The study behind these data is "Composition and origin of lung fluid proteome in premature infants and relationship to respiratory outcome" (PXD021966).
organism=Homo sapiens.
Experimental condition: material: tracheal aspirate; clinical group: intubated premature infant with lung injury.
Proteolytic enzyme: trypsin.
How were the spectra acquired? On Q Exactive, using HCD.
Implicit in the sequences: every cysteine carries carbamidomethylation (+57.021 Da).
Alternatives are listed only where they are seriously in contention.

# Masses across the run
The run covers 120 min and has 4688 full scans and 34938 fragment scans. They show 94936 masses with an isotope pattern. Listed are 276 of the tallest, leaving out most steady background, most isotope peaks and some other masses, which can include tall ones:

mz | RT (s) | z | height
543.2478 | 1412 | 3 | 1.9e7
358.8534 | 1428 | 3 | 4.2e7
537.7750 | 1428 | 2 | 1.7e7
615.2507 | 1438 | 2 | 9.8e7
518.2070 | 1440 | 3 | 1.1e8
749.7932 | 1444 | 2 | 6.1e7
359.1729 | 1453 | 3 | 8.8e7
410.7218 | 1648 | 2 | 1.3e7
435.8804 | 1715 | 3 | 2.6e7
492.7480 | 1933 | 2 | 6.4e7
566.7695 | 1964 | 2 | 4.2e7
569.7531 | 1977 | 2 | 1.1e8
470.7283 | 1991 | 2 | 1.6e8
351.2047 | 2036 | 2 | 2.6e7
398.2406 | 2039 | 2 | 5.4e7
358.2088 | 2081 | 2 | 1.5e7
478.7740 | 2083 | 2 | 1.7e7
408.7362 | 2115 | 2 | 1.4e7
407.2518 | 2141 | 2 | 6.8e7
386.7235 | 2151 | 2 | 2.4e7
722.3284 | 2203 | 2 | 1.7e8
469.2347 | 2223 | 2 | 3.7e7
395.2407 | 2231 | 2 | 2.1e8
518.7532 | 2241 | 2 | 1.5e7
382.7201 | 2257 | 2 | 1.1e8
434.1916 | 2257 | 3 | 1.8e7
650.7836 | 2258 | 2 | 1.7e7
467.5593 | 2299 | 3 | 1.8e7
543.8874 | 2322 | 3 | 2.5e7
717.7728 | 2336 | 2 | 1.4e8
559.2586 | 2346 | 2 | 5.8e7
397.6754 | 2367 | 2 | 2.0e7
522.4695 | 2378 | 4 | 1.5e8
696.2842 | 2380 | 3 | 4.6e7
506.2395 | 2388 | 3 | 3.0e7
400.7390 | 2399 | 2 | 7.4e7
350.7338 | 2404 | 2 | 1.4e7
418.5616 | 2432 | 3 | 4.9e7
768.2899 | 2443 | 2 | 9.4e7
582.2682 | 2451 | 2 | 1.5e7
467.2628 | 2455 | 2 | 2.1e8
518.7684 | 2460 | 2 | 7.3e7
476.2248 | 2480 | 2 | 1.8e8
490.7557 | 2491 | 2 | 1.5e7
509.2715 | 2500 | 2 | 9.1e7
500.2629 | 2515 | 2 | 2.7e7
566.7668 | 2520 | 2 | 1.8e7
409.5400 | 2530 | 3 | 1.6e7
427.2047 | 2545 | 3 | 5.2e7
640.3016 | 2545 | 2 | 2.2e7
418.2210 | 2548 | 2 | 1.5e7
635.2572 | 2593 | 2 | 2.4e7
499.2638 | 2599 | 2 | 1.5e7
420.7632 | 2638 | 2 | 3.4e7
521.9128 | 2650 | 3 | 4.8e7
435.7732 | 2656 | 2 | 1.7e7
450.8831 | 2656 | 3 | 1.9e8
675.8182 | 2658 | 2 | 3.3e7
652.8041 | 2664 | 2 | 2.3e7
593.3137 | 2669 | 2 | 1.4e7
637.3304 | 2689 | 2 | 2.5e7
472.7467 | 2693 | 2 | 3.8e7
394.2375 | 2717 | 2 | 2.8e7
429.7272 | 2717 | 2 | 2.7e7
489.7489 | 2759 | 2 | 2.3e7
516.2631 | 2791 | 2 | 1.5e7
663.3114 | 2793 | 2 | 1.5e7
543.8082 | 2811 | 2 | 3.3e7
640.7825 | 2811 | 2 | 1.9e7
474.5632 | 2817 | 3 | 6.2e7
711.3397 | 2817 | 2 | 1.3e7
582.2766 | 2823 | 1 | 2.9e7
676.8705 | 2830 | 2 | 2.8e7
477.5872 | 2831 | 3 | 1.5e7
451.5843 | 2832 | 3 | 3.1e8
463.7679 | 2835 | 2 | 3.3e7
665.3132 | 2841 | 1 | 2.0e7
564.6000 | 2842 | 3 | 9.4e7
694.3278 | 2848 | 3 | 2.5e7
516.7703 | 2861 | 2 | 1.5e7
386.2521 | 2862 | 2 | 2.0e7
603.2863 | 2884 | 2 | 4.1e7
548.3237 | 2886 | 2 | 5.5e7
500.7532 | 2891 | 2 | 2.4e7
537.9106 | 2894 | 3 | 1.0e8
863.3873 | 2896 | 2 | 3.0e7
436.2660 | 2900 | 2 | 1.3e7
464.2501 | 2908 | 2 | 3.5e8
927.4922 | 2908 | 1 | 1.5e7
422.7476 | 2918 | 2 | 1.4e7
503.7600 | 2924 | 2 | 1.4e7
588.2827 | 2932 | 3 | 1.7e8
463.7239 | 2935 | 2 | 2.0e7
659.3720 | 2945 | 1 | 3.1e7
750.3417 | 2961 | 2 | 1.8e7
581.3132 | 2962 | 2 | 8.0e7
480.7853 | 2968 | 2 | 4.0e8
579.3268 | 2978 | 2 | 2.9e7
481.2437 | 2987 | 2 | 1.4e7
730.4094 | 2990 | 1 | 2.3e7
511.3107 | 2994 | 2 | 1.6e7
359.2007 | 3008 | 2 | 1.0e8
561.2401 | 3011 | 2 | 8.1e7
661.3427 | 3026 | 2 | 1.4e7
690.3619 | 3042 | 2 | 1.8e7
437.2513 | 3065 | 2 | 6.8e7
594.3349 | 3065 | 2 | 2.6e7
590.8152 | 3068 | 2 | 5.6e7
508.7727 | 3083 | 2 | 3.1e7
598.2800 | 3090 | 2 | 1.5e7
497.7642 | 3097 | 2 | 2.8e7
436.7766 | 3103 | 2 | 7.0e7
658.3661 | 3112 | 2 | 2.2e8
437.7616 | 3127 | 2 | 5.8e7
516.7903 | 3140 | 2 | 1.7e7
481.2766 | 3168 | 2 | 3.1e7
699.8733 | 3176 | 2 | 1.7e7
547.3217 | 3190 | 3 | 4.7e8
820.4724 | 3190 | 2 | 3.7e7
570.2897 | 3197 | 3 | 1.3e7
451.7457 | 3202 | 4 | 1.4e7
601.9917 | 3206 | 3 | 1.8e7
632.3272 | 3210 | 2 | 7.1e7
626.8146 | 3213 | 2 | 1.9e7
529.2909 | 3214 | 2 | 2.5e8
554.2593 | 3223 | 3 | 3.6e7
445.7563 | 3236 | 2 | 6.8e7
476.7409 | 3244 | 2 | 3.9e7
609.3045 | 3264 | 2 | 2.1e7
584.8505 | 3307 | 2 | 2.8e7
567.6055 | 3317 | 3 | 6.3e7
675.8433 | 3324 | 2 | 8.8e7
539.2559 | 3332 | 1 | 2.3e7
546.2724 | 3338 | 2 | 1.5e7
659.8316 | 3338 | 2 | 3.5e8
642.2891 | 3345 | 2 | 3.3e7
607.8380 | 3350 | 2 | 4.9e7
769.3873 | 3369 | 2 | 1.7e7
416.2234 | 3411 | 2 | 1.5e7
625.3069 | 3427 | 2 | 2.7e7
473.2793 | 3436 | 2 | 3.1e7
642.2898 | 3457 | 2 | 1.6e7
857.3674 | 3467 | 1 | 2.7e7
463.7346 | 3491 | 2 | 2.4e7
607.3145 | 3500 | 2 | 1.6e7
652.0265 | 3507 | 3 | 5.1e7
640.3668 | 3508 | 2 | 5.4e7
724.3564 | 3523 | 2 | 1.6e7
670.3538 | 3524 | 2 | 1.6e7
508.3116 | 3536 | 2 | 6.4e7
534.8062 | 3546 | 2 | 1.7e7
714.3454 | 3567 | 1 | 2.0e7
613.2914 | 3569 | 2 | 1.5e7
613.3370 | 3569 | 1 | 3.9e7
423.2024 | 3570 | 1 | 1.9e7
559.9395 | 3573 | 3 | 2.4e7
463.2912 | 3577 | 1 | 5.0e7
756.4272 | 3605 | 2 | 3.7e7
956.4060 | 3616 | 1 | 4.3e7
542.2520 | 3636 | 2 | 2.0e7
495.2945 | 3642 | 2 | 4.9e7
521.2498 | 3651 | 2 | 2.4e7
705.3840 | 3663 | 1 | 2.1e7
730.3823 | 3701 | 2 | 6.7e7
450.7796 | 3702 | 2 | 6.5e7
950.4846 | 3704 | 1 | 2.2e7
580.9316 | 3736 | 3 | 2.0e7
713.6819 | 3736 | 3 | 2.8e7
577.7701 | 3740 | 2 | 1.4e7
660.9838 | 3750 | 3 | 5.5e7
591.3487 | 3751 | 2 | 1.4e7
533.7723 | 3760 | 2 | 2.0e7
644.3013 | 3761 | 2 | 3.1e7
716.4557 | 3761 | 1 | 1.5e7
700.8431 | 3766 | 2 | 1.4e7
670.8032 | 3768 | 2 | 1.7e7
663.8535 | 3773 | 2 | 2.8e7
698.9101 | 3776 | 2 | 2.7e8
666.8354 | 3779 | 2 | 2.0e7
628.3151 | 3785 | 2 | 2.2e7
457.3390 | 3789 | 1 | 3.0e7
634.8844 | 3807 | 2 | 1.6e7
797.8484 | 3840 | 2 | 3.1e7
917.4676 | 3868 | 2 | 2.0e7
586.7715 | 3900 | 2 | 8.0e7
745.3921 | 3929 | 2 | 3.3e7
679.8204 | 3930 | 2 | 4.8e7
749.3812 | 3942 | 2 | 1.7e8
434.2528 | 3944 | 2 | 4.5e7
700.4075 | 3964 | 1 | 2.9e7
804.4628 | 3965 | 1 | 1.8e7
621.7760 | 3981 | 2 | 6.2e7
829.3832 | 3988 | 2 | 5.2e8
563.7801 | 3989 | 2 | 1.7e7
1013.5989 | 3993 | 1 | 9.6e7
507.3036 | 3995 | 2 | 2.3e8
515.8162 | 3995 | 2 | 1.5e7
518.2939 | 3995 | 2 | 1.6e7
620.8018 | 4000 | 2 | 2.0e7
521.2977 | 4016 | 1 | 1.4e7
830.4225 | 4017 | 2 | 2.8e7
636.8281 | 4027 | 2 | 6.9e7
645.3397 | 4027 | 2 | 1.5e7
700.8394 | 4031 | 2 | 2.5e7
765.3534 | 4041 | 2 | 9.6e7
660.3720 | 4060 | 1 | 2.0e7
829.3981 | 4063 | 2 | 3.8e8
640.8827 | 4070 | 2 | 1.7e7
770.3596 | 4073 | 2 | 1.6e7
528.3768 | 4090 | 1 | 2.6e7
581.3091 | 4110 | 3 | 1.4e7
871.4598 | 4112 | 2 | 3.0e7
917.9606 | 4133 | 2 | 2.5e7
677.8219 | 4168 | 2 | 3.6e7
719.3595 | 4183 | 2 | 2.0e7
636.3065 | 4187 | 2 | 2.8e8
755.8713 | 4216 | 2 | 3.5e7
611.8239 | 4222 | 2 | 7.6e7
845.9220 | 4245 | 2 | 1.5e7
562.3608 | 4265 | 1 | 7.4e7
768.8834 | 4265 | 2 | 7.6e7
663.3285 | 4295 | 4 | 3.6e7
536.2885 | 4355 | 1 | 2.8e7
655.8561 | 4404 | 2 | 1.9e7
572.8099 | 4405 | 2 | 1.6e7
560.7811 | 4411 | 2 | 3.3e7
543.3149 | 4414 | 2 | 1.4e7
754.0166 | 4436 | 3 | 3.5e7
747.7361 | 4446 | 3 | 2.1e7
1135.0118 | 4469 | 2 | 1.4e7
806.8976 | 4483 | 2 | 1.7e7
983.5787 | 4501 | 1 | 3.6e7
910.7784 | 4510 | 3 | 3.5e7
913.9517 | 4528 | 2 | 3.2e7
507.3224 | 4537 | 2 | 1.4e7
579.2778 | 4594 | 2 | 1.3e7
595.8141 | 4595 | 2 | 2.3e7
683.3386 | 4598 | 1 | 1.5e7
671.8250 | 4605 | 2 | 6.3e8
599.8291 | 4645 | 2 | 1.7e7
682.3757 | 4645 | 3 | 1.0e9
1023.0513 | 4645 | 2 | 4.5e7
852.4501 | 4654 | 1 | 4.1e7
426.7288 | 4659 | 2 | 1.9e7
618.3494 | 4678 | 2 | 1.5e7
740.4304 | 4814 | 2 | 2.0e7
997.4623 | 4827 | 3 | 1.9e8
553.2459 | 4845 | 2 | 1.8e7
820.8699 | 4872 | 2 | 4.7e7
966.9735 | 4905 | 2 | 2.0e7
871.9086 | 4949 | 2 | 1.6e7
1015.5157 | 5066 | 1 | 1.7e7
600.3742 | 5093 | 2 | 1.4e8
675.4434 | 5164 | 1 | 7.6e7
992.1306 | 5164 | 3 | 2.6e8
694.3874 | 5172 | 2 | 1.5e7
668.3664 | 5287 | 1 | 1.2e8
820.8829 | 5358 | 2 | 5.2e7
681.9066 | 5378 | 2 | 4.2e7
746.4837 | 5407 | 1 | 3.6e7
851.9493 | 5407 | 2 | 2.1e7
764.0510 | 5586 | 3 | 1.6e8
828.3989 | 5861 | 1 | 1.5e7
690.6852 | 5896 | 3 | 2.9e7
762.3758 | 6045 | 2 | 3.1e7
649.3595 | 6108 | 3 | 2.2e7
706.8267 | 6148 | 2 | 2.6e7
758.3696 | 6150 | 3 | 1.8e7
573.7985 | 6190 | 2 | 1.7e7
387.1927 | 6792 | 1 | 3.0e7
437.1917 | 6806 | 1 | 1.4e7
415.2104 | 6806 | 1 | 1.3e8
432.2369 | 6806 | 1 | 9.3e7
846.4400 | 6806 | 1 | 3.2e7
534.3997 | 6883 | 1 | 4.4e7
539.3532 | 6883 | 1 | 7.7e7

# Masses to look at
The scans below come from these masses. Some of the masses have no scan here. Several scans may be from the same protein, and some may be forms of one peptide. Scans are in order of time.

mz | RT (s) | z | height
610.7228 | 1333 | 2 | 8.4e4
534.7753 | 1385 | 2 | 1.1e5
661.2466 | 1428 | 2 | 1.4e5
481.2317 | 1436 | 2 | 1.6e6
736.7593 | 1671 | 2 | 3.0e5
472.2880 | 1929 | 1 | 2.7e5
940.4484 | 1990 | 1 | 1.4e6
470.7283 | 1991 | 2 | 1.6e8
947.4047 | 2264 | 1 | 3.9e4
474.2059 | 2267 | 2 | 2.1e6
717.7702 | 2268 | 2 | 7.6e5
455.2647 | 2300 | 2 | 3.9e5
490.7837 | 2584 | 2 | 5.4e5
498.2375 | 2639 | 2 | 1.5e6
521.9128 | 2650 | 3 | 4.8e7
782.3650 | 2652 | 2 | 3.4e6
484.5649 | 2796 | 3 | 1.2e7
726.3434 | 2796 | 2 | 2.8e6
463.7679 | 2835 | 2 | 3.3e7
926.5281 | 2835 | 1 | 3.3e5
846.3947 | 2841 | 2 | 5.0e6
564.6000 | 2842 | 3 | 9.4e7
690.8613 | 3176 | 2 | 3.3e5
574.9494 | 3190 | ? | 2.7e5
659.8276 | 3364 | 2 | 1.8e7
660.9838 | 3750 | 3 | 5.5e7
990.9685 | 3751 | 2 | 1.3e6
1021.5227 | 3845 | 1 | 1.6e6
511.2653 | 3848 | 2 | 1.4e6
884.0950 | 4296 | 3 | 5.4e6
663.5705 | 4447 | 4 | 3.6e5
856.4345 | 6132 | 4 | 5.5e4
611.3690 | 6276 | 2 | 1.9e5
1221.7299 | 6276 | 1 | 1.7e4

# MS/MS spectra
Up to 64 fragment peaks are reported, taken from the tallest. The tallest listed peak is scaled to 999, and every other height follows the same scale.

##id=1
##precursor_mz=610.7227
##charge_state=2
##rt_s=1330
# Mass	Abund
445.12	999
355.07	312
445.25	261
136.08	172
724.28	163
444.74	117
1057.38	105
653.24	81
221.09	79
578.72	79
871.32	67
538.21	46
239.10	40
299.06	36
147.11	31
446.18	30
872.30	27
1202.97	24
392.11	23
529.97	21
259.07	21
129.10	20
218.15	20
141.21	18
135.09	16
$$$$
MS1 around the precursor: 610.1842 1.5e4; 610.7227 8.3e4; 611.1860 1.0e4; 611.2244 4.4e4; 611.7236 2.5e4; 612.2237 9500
Ranking:
  YGEM[+15.9949]ADCCAK (very strong)
Peaks accounted for:
Y immonium 136.08
y6 724.28
y9 1057.38
y5 653.24
b2 221.09
prec-CH4SO²⁺ 578.72
y7 871.32
y4 538.21
y1 147.11
int(CCA) 392.11
y1-H2O 129.10
y2 218.15

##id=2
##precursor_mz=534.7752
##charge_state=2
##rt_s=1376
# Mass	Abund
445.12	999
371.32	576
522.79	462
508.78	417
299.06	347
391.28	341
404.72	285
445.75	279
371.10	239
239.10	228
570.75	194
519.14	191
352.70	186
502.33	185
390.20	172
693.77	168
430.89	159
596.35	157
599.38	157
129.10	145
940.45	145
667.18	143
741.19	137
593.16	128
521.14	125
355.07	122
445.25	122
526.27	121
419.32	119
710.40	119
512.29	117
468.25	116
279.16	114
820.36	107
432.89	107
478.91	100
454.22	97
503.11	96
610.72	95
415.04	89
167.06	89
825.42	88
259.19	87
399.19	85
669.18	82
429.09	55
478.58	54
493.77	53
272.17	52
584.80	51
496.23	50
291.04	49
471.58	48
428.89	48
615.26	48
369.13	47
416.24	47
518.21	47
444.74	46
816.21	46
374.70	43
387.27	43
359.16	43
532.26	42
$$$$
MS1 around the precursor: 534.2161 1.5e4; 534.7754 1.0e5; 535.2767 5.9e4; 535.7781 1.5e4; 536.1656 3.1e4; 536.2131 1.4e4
Ranking:
  KDDNPNLPR (strong)
Peaks accounted for:
y5 596.35
y8 940.45
prec-NH3²⁺ 526.27
y6 710.40
y7 825.42
b7²⁺ 399.19
y2 272.17
b3 359.16

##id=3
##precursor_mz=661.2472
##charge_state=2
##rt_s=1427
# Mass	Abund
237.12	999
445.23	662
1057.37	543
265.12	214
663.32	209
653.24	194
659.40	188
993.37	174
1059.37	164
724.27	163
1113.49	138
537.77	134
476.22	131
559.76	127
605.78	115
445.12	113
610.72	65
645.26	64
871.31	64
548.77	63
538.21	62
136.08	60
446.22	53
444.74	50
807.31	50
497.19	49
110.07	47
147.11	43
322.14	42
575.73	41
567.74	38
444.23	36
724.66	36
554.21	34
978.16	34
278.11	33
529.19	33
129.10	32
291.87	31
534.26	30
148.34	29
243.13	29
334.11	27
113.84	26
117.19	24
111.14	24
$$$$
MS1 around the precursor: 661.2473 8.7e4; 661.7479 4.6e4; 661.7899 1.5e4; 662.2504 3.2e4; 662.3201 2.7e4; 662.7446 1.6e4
Compared with scan 1, this peptide measures about 101.05 Da heavier. Recurring here: that scan's y1, y4, y5, y6, y7 and y9. Shifted by that mass: scan 1's b2 to 322.14 (b3 here).
Ranking:
  TYGEM[+15.9949]ADCCAK (very strong)
Peaks accounted for:
a2 237.12
y9 1057.37
b2 265.12
y5 653.24
y9-CH4SO 993.37
y6 724.27
y10²⁺ 610.72
y7 871.31
y4 538.21
Y immonium 136.08
y7-CH4SO 807.31
y9-CH4SO²⁺ 497.19
y1 147.11
b3 322.14
y9²⁺ 529.19
y1-H2O 129.10
int(GEM[+15.9949]) 334.11

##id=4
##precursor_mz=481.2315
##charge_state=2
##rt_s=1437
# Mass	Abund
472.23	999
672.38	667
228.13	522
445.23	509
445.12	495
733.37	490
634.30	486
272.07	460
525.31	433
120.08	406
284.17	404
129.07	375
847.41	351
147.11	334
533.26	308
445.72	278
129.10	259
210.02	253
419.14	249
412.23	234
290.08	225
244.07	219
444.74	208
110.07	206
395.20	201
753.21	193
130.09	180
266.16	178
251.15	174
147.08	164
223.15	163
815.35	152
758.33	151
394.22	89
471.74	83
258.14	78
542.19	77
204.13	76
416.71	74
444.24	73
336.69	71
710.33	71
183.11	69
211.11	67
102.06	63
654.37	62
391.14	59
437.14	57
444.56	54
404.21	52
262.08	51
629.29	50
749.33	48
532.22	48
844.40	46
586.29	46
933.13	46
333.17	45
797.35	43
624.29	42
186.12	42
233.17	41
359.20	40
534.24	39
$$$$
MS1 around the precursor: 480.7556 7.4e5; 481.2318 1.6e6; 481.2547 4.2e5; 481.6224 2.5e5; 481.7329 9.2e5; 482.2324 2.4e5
Ranking:
  ECFLQHK (very strong)
Peaks accounted for:
prec-H2O²⁺ 472.23
y5 672.38
b2-H2O 272.07
y4 525.31
F immonium 120.08
y2 284.17
y1 147.11
y1-H2O 129.10
b3-H2O 419.14
y3 412.23
b2 290.08
H immonium 110.07
y3-NH3 395.20
y1-NH3 130.09
y2-H2O 266.16
b6 815.35
y3-H2O 394.22
y6²⁺ 416.71
y5²⁺ 336.69
a1 102.06
b3 437.14
a2 262.08
b4-H2O 532.22

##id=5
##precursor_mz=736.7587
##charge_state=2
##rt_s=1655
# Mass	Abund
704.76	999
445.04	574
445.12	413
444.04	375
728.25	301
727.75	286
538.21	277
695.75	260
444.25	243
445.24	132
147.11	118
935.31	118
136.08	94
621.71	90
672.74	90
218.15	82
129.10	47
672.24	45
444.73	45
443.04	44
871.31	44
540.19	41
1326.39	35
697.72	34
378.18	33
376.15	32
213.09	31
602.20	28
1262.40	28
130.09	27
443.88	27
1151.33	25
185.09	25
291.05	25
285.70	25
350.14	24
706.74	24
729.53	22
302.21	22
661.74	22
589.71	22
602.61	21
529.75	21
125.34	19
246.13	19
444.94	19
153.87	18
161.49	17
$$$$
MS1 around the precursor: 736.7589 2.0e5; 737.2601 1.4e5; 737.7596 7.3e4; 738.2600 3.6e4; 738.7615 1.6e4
Ranking: unassigned

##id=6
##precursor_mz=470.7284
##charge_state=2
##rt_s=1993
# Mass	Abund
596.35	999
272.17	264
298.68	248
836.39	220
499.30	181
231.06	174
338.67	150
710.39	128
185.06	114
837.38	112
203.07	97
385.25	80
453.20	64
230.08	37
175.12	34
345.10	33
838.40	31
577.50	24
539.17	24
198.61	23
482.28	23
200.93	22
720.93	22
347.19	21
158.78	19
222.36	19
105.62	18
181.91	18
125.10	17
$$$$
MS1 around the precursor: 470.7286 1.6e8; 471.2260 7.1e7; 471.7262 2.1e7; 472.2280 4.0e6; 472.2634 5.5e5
Relative to scan 2, the neutral mass is about 128.09 Da lighter. Shared peaks include scan 2's y2, y5 and y6. Shifted by that mass: that scan's b3 to 231.06 (b2 here).
Ranking:
  DDNPNLPR (very strong)
Peaks accounted for:
y5 596.35
y2 272.17
y5²⁺ 298.68
y4 499.30
b2 231.06
y6 710.39
a2 203.07
y3 385.25
int(DN) 230.08
y1 175.12
b3 345.10
b5-NH3 539.17
y4-NH3 482.28
y6-NH3²⁺ 347.19

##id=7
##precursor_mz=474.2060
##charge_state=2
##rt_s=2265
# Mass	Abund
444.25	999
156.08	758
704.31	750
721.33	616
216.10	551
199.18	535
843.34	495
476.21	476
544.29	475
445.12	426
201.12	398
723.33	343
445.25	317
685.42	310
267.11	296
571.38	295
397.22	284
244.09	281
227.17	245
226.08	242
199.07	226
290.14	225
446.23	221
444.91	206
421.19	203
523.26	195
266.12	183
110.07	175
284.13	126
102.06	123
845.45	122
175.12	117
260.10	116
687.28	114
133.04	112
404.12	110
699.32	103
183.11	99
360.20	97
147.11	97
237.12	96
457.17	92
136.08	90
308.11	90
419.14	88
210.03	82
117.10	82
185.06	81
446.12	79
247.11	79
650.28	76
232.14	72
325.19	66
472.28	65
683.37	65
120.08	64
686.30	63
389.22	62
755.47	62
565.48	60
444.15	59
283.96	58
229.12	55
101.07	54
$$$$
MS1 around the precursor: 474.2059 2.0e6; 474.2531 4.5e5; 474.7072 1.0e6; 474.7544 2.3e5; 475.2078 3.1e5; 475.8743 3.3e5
Ranking:
  NECFLQH (very strong)
Peaks accounted for:
y1 156.08
y5 704.31
a2 216.10
y4 544.29
y2-NH3 267.11
y3 397.22
b2 244.09
b2-H2O 226.08
int(CFL) 421.19
y2-H2O 266.12
H immonium 110.07
y2 284.13
E immonium 102.06
C(cam) immonium 133.04
b3 404.12
F immonium 120.08
int(FLQ) 389.22
Q immonium 101.07

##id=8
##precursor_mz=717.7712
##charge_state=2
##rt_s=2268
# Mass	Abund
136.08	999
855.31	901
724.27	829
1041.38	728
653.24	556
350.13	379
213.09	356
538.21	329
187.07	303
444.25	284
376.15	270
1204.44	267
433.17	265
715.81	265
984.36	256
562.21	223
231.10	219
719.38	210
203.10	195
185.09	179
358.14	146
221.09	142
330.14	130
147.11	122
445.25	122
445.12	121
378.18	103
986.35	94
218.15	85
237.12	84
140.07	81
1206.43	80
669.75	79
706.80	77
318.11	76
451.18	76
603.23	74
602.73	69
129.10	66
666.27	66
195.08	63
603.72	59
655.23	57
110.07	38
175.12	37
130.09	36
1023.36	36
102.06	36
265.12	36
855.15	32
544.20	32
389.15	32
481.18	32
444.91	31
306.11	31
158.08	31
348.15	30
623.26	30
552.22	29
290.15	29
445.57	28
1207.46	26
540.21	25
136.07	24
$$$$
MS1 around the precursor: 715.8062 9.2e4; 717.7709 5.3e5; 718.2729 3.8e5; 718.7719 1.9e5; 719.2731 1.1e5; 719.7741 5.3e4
Compared with scan 3, this peptide measures about 113.05 Da heavier. The peaks in common include scan 3's y1, y4, y5 and y6. Moved by the same mass: that scan's y7 to 984.36 (y8 here).
Ranking:
  ETYGEMADCCAK (very strong)
Peaks accounted for:
Y immonium 136.08
y7 855.31
y6 724.27
y9 1041.38
y5 653.24
int(YGE) 350.13
b2-H2O 213.09
y4 538.21
int(GE) 187.07
b3-H2O 376.15
y10 1204.44
b4-H2O 433.17
y8 984.36
b5-H2O 562.21
b2 231.10
a2 203.10
int(YG) 221.09
y1 147.11
y3 378.18
y2 218.15
int(TY-CO) 237.12
int(GEM) 318.11
b4 451.18
y10²⁺ isotope 603.23
y10²⁺ 602.73
y1-H2O 129.10
y1-NH3 130.09
a1 102.06
int(TY) 265.12
int(GEMA) 389.15
int(YGEM) 481.18

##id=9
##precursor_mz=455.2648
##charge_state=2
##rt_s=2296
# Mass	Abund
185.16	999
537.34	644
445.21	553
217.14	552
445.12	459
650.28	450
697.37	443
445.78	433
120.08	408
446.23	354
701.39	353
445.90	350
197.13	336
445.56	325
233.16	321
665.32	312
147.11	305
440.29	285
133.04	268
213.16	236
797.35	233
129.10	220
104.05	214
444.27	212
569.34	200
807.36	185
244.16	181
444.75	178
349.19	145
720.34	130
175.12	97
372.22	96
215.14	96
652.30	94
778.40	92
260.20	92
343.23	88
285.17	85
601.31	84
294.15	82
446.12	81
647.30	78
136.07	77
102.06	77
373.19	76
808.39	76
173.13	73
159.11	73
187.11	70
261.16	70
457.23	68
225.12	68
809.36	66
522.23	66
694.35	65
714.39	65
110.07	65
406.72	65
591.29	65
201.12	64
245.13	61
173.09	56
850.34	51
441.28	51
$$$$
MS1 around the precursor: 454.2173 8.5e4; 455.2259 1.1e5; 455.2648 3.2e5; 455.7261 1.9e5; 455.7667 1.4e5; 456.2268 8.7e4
Ranking:
  VLCPPPVK (very strong)
Peaks accounted for:
a2 185.16
y5 537.34
y6 697.37
y1 147.11
y4 440.29
C(cam) immonium 133.04
b2 213.16
y1-H2O 129.10
y6²⁺ 349.19
y3 343.23
b3 373.19

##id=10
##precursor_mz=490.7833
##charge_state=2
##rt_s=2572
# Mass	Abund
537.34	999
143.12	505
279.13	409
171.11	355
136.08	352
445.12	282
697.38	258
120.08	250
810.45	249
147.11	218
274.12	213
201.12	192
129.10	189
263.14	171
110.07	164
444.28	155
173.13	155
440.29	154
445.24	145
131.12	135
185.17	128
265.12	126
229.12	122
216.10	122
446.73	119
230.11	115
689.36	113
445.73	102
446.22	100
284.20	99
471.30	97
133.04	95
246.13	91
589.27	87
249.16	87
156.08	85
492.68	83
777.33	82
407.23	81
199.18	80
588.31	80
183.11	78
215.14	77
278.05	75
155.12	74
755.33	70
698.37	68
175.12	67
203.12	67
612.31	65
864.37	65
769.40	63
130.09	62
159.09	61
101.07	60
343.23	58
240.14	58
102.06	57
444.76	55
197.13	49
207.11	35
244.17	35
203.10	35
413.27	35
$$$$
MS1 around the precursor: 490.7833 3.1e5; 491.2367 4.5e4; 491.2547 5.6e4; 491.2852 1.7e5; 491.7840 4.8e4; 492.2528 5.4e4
Relative to scan 9, this peptide measures about 71.04 Da heavier. Shared peaks include scan 9's y1, y3, y4, y5 and y6. Shifted by that mass: that scan's b2 to 284.20 (b3 here).
Ranking:
  AVLCPPPVK (very strong)
Peaks accounted for:
y5 537.34
a2 143.12
b2 171.11
y6 697.38
y7 810.45
y1 147.11
y1-H2O 129.10
y4 440.29
b3 284.20
C(cam) immonium 133.04
y1-NH3 130.09
y3 343.23

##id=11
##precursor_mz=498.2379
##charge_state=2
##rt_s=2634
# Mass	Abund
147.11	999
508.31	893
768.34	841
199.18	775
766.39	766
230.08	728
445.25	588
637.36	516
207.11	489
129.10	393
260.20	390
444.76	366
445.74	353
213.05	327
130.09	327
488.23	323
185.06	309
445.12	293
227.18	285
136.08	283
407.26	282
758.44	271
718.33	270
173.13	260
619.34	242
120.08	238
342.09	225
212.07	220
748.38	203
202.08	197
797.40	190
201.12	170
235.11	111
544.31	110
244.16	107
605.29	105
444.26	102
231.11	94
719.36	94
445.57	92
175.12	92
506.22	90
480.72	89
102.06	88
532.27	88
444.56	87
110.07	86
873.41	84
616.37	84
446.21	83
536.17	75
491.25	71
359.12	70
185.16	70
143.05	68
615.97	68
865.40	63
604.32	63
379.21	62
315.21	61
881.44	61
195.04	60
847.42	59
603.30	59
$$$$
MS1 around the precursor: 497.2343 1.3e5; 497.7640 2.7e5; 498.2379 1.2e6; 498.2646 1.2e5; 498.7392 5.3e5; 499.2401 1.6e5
Ranking:
  DNEETFLK (very strong)
Peaks accounted for:
y1 147.11
y4 508.31
y6 766.39
b2 230.08
y5 637.36
y1-H2O 129.10
y2 260.20
b2-NH3 213.05
y1-NH3 130.09
y3 407.26
y5-H2O 619.34
F immonium 120.08
b3-NH3 342.09
b2-H2O 212.07
y6-H2O 748.38
a2 202.08
E immonium 102.06
int(ETFL) 491.25
b3 359.12

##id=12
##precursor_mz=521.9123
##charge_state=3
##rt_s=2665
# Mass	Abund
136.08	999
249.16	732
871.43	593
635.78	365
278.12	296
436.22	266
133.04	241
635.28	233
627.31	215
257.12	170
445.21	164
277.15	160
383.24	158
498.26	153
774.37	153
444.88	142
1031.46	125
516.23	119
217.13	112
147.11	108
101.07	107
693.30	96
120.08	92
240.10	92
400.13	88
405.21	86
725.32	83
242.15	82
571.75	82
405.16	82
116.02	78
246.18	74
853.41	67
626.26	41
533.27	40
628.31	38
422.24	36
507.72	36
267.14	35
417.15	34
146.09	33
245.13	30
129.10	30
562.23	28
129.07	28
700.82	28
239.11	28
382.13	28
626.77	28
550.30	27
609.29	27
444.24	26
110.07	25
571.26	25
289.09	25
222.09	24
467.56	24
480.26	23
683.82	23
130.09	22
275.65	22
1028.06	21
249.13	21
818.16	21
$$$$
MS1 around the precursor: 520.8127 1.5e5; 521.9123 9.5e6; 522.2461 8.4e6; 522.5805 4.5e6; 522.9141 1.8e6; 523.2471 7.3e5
Ranking:
  YLQQCPFEDHVK (very strong)
Peaks accounted for:
Y immonium 136.08
a2 249.16
y7 871.43
y10-NH3²⁺ 635.78
y7²⁺ 436.22
C(cam) immonium 133.04
y10-H2O²⁺ 635.28
y5 627.31
int(QQ) 257.12
b2 277.15
y3 383.24
y4 498.26
y6 774.37
y8 1031.46
y8²⁺ 516.23
y1 147.11
Q immonium 101.07
b5 693.30
F immonium 120.08
b3 405.21
int(PFEDHV) 725.32
int(LQ) 242.15
y9-NH3²⁺ 571.75
y2 246.18
y7-H2O 853.41
int(PFEDH) 626.26
b4 533.27
y8-NH3²⁺ 507.72
int(QQC) 417.15
y1-H2O 129.10
y11²⁺ 700.82
int(EDH) 382.13
y5-H2O 609.29
H immonium 110.07
y9-H2O²⁺ 571.26
int(QC) 289.09
y11³⁺ 467.56
y4-H2O 480.26
y1-NH3 130.09

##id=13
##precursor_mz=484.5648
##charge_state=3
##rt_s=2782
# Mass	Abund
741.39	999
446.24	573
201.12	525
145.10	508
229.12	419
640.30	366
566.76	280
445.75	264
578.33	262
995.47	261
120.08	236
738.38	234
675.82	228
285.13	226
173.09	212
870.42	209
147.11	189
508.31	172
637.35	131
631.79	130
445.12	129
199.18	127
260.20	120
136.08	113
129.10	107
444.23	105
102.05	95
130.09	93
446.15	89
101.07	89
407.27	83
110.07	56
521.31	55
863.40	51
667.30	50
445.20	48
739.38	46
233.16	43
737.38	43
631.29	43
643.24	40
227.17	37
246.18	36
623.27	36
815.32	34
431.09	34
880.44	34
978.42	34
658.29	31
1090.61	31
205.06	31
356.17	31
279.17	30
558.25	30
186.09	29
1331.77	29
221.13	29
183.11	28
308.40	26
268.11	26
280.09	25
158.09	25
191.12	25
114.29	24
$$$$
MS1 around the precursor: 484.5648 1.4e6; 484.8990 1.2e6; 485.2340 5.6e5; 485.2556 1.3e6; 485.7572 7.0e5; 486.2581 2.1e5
Compared with scan 11, the neutral mass is about 456.21 Da heavier. Recurring here: scan 11's y1, y2, y3, y4 and y5. Moved by the same mass: that scan's b3 to 815.32 (b7 here).
Ranking:
  TAFHDNEETFLK (very strong)
Peaks accounted for:
a2 145.10
b4²⁺ 229.12
y10²⁺ 640.30
y9²⁺ 566.76
y8 995.47
F immonium 120.08
y11²⁺ 675.82
int(FH) 285.13
b2 173.09
y1 147.11
y4 508.31
y5 637.35
y10-NH3²⁺ 631.79
y2 260.20
y1-H2O 129.10
E immonium 102.05
y1-NH3 130.09
y3 407.27
H immonium 110.07
y7-NH3 863.40
y11-NH3²⁺ 667.30
y10-H2O²⁺ 631.29
b7 815.32
y7 880.44
int(AFH) 356.17
y9-NH3²⁺ 558.25

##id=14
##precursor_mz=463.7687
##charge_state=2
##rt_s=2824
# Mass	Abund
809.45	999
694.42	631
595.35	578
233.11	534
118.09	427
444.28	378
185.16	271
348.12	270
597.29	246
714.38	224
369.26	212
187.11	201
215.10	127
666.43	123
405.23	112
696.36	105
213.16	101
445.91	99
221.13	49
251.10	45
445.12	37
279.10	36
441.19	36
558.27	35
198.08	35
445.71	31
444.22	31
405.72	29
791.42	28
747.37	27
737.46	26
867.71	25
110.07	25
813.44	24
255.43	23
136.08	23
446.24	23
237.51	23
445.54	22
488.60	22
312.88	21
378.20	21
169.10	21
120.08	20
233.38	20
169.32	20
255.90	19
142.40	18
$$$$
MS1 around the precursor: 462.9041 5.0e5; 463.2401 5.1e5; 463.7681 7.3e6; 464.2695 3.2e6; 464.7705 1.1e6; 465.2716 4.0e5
Ranking:
  LVRPEVDV (very strong)
Peaks accounted for:
b7 809.45
b6 694.42
b5 595.35
y2 233.11
y1 118.09
a2 185.16
y6 714.38
b3 369.26
y2-H2O 215.10
a6 666.43
b7²⁺ 405.23
y6-H2O 696.36
b2 213.16
int(PEVD) 441.19
y5 558.27
y7 813.44

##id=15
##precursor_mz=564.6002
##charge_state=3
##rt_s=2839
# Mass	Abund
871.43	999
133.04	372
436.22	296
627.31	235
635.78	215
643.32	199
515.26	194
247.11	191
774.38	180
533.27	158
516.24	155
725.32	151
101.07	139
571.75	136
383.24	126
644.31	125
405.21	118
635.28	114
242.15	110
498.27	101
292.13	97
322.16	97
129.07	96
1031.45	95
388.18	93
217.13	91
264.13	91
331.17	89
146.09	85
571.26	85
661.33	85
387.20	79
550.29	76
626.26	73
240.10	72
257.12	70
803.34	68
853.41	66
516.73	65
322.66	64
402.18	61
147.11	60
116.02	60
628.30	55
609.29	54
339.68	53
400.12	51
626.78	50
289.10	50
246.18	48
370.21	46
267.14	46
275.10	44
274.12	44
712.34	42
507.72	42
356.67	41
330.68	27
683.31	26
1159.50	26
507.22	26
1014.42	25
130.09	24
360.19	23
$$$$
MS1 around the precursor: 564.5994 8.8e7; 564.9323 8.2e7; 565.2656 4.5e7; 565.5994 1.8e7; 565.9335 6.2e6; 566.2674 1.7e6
Compared with scan 12, the neutral mass is about 128.06 Da heavier. Shared peaks include scan 12's y2, y3, y4, y5, y6, y7, y7²⁺ and y8. Moved by the same mass: that scan's b2 to 405.21 (b3 here), b3 to 533.27 (b4 here), b4 to 661.33 (b5 here).
Ranking:
  QYLQQCPFEDHVK (very strong)
Peaks accounted for:
y7 871.43
C(cam) immonium 133.04
y7²⁺ 436.22
y5 627.31
y10-NH3²⁺ 635.78
b5-H2O 643.32
b4-H2O 515.26
y6 774.38
b4 533.27
int(PFEDHV) 725.32
a1 101.07
y9-NH3²⁺ 571.75
y3 383.24
b5-NH3 644.31
b3 405.21
y10-H2O²⁺ 635.28
int(LQ) 242.15
y4 498.27
b2 292.13
y8 1031.45
b3-NH3 388.18
a2 264.13
y9-H2O²⁺ 571.26
b5 661.33
b3-H2O 387.20
int(QQ) 257.12
b6-H2O 803.34
y7-H2O 853.41
y1 147.11
y5-H2O 609.29
int(QC) 289.10
y2 246.18
int(LQQ) 370.21
b2-NH3 275.10
b2-H2O 274.12
y8-NH3²⁺ 507.72
y9 1159.50
y8-H2O²⁺ 507.22
y8-NH3 1014.42
y1-NH3 130.09

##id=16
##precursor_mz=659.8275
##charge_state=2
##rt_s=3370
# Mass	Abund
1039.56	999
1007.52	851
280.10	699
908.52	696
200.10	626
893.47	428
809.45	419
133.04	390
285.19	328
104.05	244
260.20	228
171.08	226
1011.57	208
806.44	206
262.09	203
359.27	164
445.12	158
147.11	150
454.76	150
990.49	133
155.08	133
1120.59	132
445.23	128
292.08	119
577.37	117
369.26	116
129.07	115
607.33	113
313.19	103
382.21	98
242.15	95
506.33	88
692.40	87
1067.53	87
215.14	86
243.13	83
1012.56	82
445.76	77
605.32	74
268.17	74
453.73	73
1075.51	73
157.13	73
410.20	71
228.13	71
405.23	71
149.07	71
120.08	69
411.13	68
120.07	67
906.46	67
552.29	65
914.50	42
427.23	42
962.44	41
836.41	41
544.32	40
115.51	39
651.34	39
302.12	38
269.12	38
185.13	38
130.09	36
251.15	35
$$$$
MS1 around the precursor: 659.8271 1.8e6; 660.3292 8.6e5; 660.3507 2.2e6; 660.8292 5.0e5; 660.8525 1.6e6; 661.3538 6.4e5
Against scan 14, this peptide measures about 392.12 Da heavier. The peaks in common include that scan's b3, b7 and b7²⁺.
Ranking:
  LVRPEVDVMCT (very strong)
Peaks accounted for:
b9 1039.56
y2 280.10
b8 908.52
b7 809.45
C(cam) immonium 133.04
M immonium 104.05
a9 1011.57
y2-H2O 262.09
b8²⁺ 454.76
b3 369.26
b8-H2O²⁺ 445.76
b7²⁺ 405.23
y3 411.13
y1 120.07

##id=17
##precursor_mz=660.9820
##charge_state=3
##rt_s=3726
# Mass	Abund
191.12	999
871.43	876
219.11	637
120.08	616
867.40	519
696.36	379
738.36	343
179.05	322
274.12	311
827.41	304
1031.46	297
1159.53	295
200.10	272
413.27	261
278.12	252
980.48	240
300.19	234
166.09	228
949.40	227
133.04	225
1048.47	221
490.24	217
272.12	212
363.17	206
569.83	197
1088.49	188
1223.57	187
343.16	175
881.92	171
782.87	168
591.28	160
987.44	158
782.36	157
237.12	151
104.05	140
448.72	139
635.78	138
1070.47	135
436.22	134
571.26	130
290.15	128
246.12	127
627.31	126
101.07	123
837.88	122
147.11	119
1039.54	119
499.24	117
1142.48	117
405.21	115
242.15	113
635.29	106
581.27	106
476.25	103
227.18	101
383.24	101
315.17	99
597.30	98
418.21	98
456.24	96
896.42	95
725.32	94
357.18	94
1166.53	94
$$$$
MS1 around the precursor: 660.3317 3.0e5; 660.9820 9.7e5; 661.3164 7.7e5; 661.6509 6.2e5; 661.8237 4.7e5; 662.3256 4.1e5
Compared with scan 15, the neutral mass is about 289.15 Da heavier. Shared peaks include that scan's y1, y3, y5, y7, y7²⁺ and y8. Moved by the same mass: that scan's b2 to 581.27 (b5 here).
Ranking:
  AFAQYLQQCPFEDHVK (very strong)
Peaks accounted for:
a2 191.12
y7 871.43
b2 219.11
F immonium 120.08
y8 1031.46
y9 1159.53
C(cam) immonium 133.04
int(AQY) 363.17
y14²⁺ 881.92
y12²⁺ 782.36
y10-NH3²⁺ 635.78
y7²⁺ 436.22
y9-H2O²⁺ 571.26
b3 290.15
y5 627.31
Q immonium 101.07
y13-NH3²⁺ 837.88
y1 147.11
y9-NH3 1142.48
int(QYL) 405.21
y10-H2O²⁺ 635.29
b5 581.27
int(AQYL) 476.25
y3 383.24
b4 418.21
int(PFEDHV) 725.32

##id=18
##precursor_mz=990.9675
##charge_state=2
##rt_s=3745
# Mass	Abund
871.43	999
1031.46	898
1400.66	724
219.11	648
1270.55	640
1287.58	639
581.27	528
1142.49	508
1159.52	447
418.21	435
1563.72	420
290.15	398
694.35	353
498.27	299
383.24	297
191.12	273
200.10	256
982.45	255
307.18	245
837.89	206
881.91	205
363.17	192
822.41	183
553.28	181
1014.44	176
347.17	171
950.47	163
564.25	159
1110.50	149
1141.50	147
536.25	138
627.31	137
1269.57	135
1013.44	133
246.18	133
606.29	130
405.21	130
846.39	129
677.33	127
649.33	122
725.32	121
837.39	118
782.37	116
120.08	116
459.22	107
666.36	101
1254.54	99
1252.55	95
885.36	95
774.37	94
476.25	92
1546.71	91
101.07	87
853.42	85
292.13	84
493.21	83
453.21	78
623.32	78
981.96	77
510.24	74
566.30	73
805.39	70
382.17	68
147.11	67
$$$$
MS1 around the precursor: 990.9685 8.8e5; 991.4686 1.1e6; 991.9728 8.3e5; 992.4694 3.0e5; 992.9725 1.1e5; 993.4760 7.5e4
Same neutral mass as scan 17, in a different charge state and at about the same time. The peaks in common include scan 17's y1, y3, y5, y7, y8, y9, y12²⁺ and y14²⁺.
Ranking:
  AFAQYLQQCPFEDHVK (very strong)
Peaks accounted for:
y7 871.43
y8 1031.46
y11 1400.66
b2 219.11
y10-NH3 1270.55
y10 1287.58
b5 581.27
y9-NH3 1142.49
y9 1159.52
b4 418.21
y12 1563.72
b3 290.15
b6 694.35
y4 498.27
y3 383.24
a2 191.12
int(AQ) 200.10
prec-NH3²⁺ 982.45
y13-NH3²⁺ 837.89
y14²⁺ 881.91
int(AQY) 363.17
b7 822.41
a5 553.28
y8-NH3 1014.44
int(FAQ) 347.17
b8 950.47
b5-NH3 564.25
b9 1110.50
y9-H2O 1141.50
y5 627.31
y10-H2O 1269.57
y2 246.18
int(QYL) 405.21
y13²⁺ 846.39
b6-NH3 677.33
int(PFEDHV) 725.32
y13-H2O²⁺ 837.39
y12²⁺ 782.37
F immonium 120.08
a6 666.36
int(AQYL) 476.25
y12-NH3 1546.71
Q immonium 101.07
y7-H2O 853.42
int(QY) 292.13
prec-H2O²⁺ 981.96
int(FAQY) 510.24
b7-NH3 805.39
y1 147.11

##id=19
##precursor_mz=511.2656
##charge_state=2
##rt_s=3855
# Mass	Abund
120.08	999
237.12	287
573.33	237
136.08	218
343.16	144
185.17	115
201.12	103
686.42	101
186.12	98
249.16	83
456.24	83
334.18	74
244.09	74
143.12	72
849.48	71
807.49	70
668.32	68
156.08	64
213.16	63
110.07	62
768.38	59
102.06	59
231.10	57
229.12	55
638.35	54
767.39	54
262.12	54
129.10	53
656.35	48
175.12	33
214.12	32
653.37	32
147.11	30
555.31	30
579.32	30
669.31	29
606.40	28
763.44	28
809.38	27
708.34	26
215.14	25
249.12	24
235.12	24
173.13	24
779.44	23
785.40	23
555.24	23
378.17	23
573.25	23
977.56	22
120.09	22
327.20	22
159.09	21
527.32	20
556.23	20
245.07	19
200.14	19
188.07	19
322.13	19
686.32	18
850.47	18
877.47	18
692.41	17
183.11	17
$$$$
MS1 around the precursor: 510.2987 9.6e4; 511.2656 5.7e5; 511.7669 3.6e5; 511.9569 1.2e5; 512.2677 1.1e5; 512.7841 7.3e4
Ranking:
  LVNEVTEFA (very strong)
Peaks accounted for:
F immonium 120.08
y2 237.12
int(VNE) 343.16
a2 185.17
int(VT) 201.12
int(VN-CO) 186.12
b4 456.24
int(NE) 244.09
b2 213.16
b7-NH3 768.38
E immonium 102.06
int(TE) 231.10
int(EV) 229.12
b6-H2O 638.35
b7-H2O 767.39
b6 656.35
int(VN) 214.12
b5 555.31
int(VT-CO) 173.13
b7 785.40
int(TEF) 378.17
b3 327.20
a5 527.32
int(VT-H2O) 183.11

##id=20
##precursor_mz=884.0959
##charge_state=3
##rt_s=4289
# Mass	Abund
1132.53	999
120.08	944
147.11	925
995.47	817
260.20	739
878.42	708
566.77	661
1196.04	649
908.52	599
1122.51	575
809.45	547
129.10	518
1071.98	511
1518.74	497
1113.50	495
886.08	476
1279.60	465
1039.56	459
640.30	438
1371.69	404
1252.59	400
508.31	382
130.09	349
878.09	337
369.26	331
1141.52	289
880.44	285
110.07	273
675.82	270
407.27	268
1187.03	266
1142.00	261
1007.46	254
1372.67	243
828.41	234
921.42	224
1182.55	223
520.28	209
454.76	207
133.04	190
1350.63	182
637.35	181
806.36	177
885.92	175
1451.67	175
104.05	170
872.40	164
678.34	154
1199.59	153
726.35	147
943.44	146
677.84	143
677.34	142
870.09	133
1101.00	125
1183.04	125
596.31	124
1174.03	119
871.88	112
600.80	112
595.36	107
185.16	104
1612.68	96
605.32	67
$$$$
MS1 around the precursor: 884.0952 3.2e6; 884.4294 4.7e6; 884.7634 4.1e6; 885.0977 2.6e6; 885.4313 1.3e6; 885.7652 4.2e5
Against scan 13, this peptide measures about 1198.59 Da heavier. The peaks in common include scan 13's y3, y4, y5, y7, y8, y9²⁺, y10²⁺ and y11²⁺. Shifted by that mass, divided by the ion's charge: scan 13's b2 to 1371.69 (b12 here), b4²⁺ to 828.41 (b14²⁺ here).
Ranking:
  LVRPEVDVMCTAFHDNEETFLK (very strong)
Peaks accounted for:
y9 1132.53
F immonium 120.08
y1 147.11
y8 995.47
y2 260.20
prec-NH3³⁺ 878.42
y9²⁺ 566.77
b20²⁺ 1196.04
b8 908.52
b19²⁺ 1122.51
b7 809.45
y1-H2O 129.10
b18²⁺ 1071.98
b13 1518.74
b19-H2O²⁺ 1113.50
y10 1279.60
b9 1039.56
y10²⁺ 640.30
b12 1371.69
b21²⁺ 1252.59
y4 508.31
y1-NH3 130.09
prec-H2O³⁺ 878.09
b3 369.26
y19²⁺ 1141.52
y7 880.44
H immonium 110.07
y11²⁺ 675.82
y3 407.27
b20-H2O²⁺ 1187.03
b17²⁺ 1007.46
b14²⁺ 828.41
y15²⁺ 921.42
b10-NH3 1182.55
b9²⁺ 520.28
b8²⁺ 454.76
C(cam) immonium 133.04
y11 1350.63
y5 637.35
y13²⁺ 806.36
b15²⁺ 885.92
y12 1451.67
M immonium 104.05
b12-H2O²⁺ 2nd isotope 678.34
b10 1199.59
y12²⁺ 726.35
b12-H2O²⁺ isotope 677.84
b12-H2O²⁺ 677.34
y14²⁺ 871.88
b5 595.36
a2 185.16

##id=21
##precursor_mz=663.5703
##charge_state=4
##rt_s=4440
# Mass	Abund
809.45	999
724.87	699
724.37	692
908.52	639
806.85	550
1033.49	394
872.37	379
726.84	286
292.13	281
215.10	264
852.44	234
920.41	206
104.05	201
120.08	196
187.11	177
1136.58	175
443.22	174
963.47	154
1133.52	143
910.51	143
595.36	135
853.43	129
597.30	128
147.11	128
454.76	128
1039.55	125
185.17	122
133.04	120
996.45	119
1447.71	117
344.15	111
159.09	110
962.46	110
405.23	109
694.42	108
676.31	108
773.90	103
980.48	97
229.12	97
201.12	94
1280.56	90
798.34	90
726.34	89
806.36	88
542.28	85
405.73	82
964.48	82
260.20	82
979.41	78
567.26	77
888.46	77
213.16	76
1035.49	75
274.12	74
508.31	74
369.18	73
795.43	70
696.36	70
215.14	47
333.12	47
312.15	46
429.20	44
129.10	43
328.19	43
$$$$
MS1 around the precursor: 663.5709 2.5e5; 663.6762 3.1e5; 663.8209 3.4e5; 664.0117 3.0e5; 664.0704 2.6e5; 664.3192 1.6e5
Relative to scan 20, this peptide measures about 0.99 Da heavier. Shared peaks include scan 20's b5, b7, b8, b8²⁺, b9, y1, y2 and y4. Shifted by that mass, divided by the ion's charge: that scan's y8 to 996.45, y9 to 1133.52, y9²⁺ to 567.26, y10 to 1280.56, y11²⁺ to 676.31.
Ranking:
  LVRPEVDVMCTAFHDN[+0.9840]EETFLK (strong)
Peaks accounted for:
b7 809.45
b8 908.52
y13²⁺ 806.85
y14²⁺ 872.37
y12²⁺ 726.84
int(VD) 215.10
M immonium 104.05
F immonium 120.08
int(VD-CO) 187.11
y9 1133.52
b5 595.36
y1 147.11
b8²⁺ 454.76
b9 1039.55
a2 185.17
C(cam) immonium 133.04
y8 996.45
int(EVD) 344.15
b7²⁺ 405.23
b6 694.42
y11²⁺ 676.31
int(EV) 229.12
int(EV-CO) 201.12
y10 1280.56
y13-NH3²⁺ 798.34
y2 260.20
y16²⁺ 979.41
y9²⁺ 567.26
b2 213.16
y4 508.31
int(CTA) 333.12
y1-H2O 129.10

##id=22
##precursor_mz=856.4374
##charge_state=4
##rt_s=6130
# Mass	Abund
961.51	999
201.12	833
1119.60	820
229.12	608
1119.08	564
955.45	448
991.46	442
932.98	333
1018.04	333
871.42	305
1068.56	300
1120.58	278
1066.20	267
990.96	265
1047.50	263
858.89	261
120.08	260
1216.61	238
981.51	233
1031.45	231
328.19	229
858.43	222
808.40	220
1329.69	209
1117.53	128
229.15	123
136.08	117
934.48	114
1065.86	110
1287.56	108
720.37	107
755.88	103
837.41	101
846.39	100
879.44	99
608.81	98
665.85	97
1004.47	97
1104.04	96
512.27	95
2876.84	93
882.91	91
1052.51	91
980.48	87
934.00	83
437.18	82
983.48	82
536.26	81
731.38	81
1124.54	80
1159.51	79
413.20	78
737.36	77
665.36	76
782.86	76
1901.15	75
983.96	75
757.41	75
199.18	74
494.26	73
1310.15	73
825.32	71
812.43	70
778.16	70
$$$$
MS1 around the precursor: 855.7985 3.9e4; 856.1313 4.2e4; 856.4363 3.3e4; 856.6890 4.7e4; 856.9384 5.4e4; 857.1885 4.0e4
Against scan 17, this peptide measures about 1441.80 Da heavier. Recurring here: that scan's y7, y8 and y9.
Ranking:
  DLGEENFKALVLIAFAQYLQQCPFEDHVK (strong)
Peaks accounted for:
a2 201.12
b2 229.12
y15²⁺ 955.45
y16²⁺ isotope 991.46
y7 871.42
b19²⁺ 1068.56
y16²⁺ 990.96
y17²⁺ 1047.50
F immonium 120.08
b11 1216.61
y8 1031.45
b12 1329.69
b10 1117.53
y2-NH3 229.15
Y immonium 136.08
y10 1287.56
y13²⁺ 846.39
b11²⁺ 608.81
b12²⁺ isotope 665.85
b9 1004.47
y18²⁺ 1104.04
y9 1159.51
b12²⁺ 665.36
b14²⁺ 757.41

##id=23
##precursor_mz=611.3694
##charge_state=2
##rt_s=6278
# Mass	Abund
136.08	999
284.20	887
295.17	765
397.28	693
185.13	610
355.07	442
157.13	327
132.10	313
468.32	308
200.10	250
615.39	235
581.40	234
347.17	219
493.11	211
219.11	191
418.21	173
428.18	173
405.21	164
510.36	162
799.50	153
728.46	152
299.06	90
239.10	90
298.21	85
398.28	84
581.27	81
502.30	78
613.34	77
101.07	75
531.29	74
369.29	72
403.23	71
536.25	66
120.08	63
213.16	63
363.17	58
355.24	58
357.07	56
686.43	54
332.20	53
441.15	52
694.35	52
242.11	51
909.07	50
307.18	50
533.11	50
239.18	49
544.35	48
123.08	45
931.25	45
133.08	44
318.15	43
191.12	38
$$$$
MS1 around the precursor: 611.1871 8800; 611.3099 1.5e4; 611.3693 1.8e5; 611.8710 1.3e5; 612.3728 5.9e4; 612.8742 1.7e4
Ranking:
  ALVLIAFAQYL (very strong)
Peaks accounted for:
Y immonium 136.08
b3 284.20
y2 295.17
b4 397.28
b2 185.13
a2 157.13
y1 132.10
int(AQ) 200.10
b6 581.40
int(FAQ) 347.17
int(AF) 219.11
int(AFAQ) 418.21
y3-H2O 405.21
b5 510.36
b8 799.50
int(LIA) 298.21
Q immonium 101.07
a4 369.29
int(IAFA) 403.23
F immonium 120.08
int(LV) 213.16
int(AQY) 363.17
int(IAF) 332.20
int(AF-CO) 191.12

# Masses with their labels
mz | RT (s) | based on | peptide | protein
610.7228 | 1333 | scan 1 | YGEM[+15.9949]ADCCAK | ALB
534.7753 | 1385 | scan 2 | KDDNPNLPR | ALB
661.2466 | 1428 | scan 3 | TYGEM[+15.9949]ADCCAK | ALB
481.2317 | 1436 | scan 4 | ECFLQHK | ALB
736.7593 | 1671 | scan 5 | unknown | -
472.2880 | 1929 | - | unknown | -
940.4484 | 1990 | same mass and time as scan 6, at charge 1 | DDNPNLPR | ALB
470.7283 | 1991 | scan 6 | DDNPNLPR | ALB
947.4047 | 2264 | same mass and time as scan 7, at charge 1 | NECFLQH | ALB
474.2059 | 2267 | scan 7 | NECFLQH | ALB
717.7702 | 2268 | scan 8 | ETYGEMADCCAK | ALB
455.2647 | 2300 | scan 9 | VLCPPPVK | RAC1 (or a close relative)
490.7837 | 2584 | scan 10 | AVLCPPPVK | RAC1 (or a close relative)
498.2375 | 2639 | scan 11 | DNEETFLK | ALB
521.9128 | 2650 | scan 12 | YLQQCPFEDHVK | ALB
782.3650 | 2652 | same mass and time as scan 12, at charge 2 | YLQQCPFEDHVK | ALB
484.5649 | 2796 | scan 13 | TAFHDNEETFLK | ALB
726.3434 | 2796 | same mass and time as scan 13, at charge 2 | TAFHDNEETFLK | ALB
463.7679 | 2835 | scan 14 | LVRPEVDV | ALB
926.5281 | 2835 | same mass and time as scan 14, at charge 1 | LVRPEVDV | ALB
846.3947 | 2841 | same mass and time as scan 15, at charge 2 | QYLQQCPFEDHVK | ALB
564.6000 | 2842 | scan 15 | QYLQQCPFEDHVK | ALB
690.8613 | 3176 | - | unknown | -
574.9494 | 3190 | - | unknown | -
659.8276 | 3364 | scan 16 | LVRPEVDVMCT | ALB
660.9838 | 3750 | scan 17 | AFAQYLQQCPFEDHVK | ALB
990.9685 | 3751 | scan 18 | AFAQYLQQCPFEDHVK | ALB
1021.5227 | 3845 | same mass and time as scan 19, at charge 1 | LVNEVTEFA | ALB
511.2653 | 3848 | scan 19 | LVNEVTEFA | ALB
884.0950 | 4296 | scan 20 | LVRPEVDVMCTAFHDNEETFLK | ALB
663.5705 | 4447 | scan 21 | LVRPEVDVMCTAFHDN[+0.9840]EETFLK | ALB
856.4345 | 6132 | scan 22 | DLGEENFKALVLIAFAQYLQQCPFEDHVK | ALB
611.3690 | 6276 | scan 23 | ALVLIAFAQYL | ALB
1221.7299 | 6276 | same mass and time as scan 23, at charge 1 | ALVLIAFAQYL | ALB

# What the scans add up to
- Scans 1, 2, 3, 4, 6, 7, 8, 11, 12, 13, 14, 15, 16, 17, 18, 19, 20, 21, 22 and 23: 18 peptides of Albumin (ALB, P02768). These scans cover residues 37-74, 106-117 and 123-160 of its 609 residues.
- Scans 9 and 10: 2 peptides of Ras-related C3 botulinum toxin substrate 1 (RAC1, P63000). These scans cover residues 175-183 of its 192 residues. Each could also come from a close relative.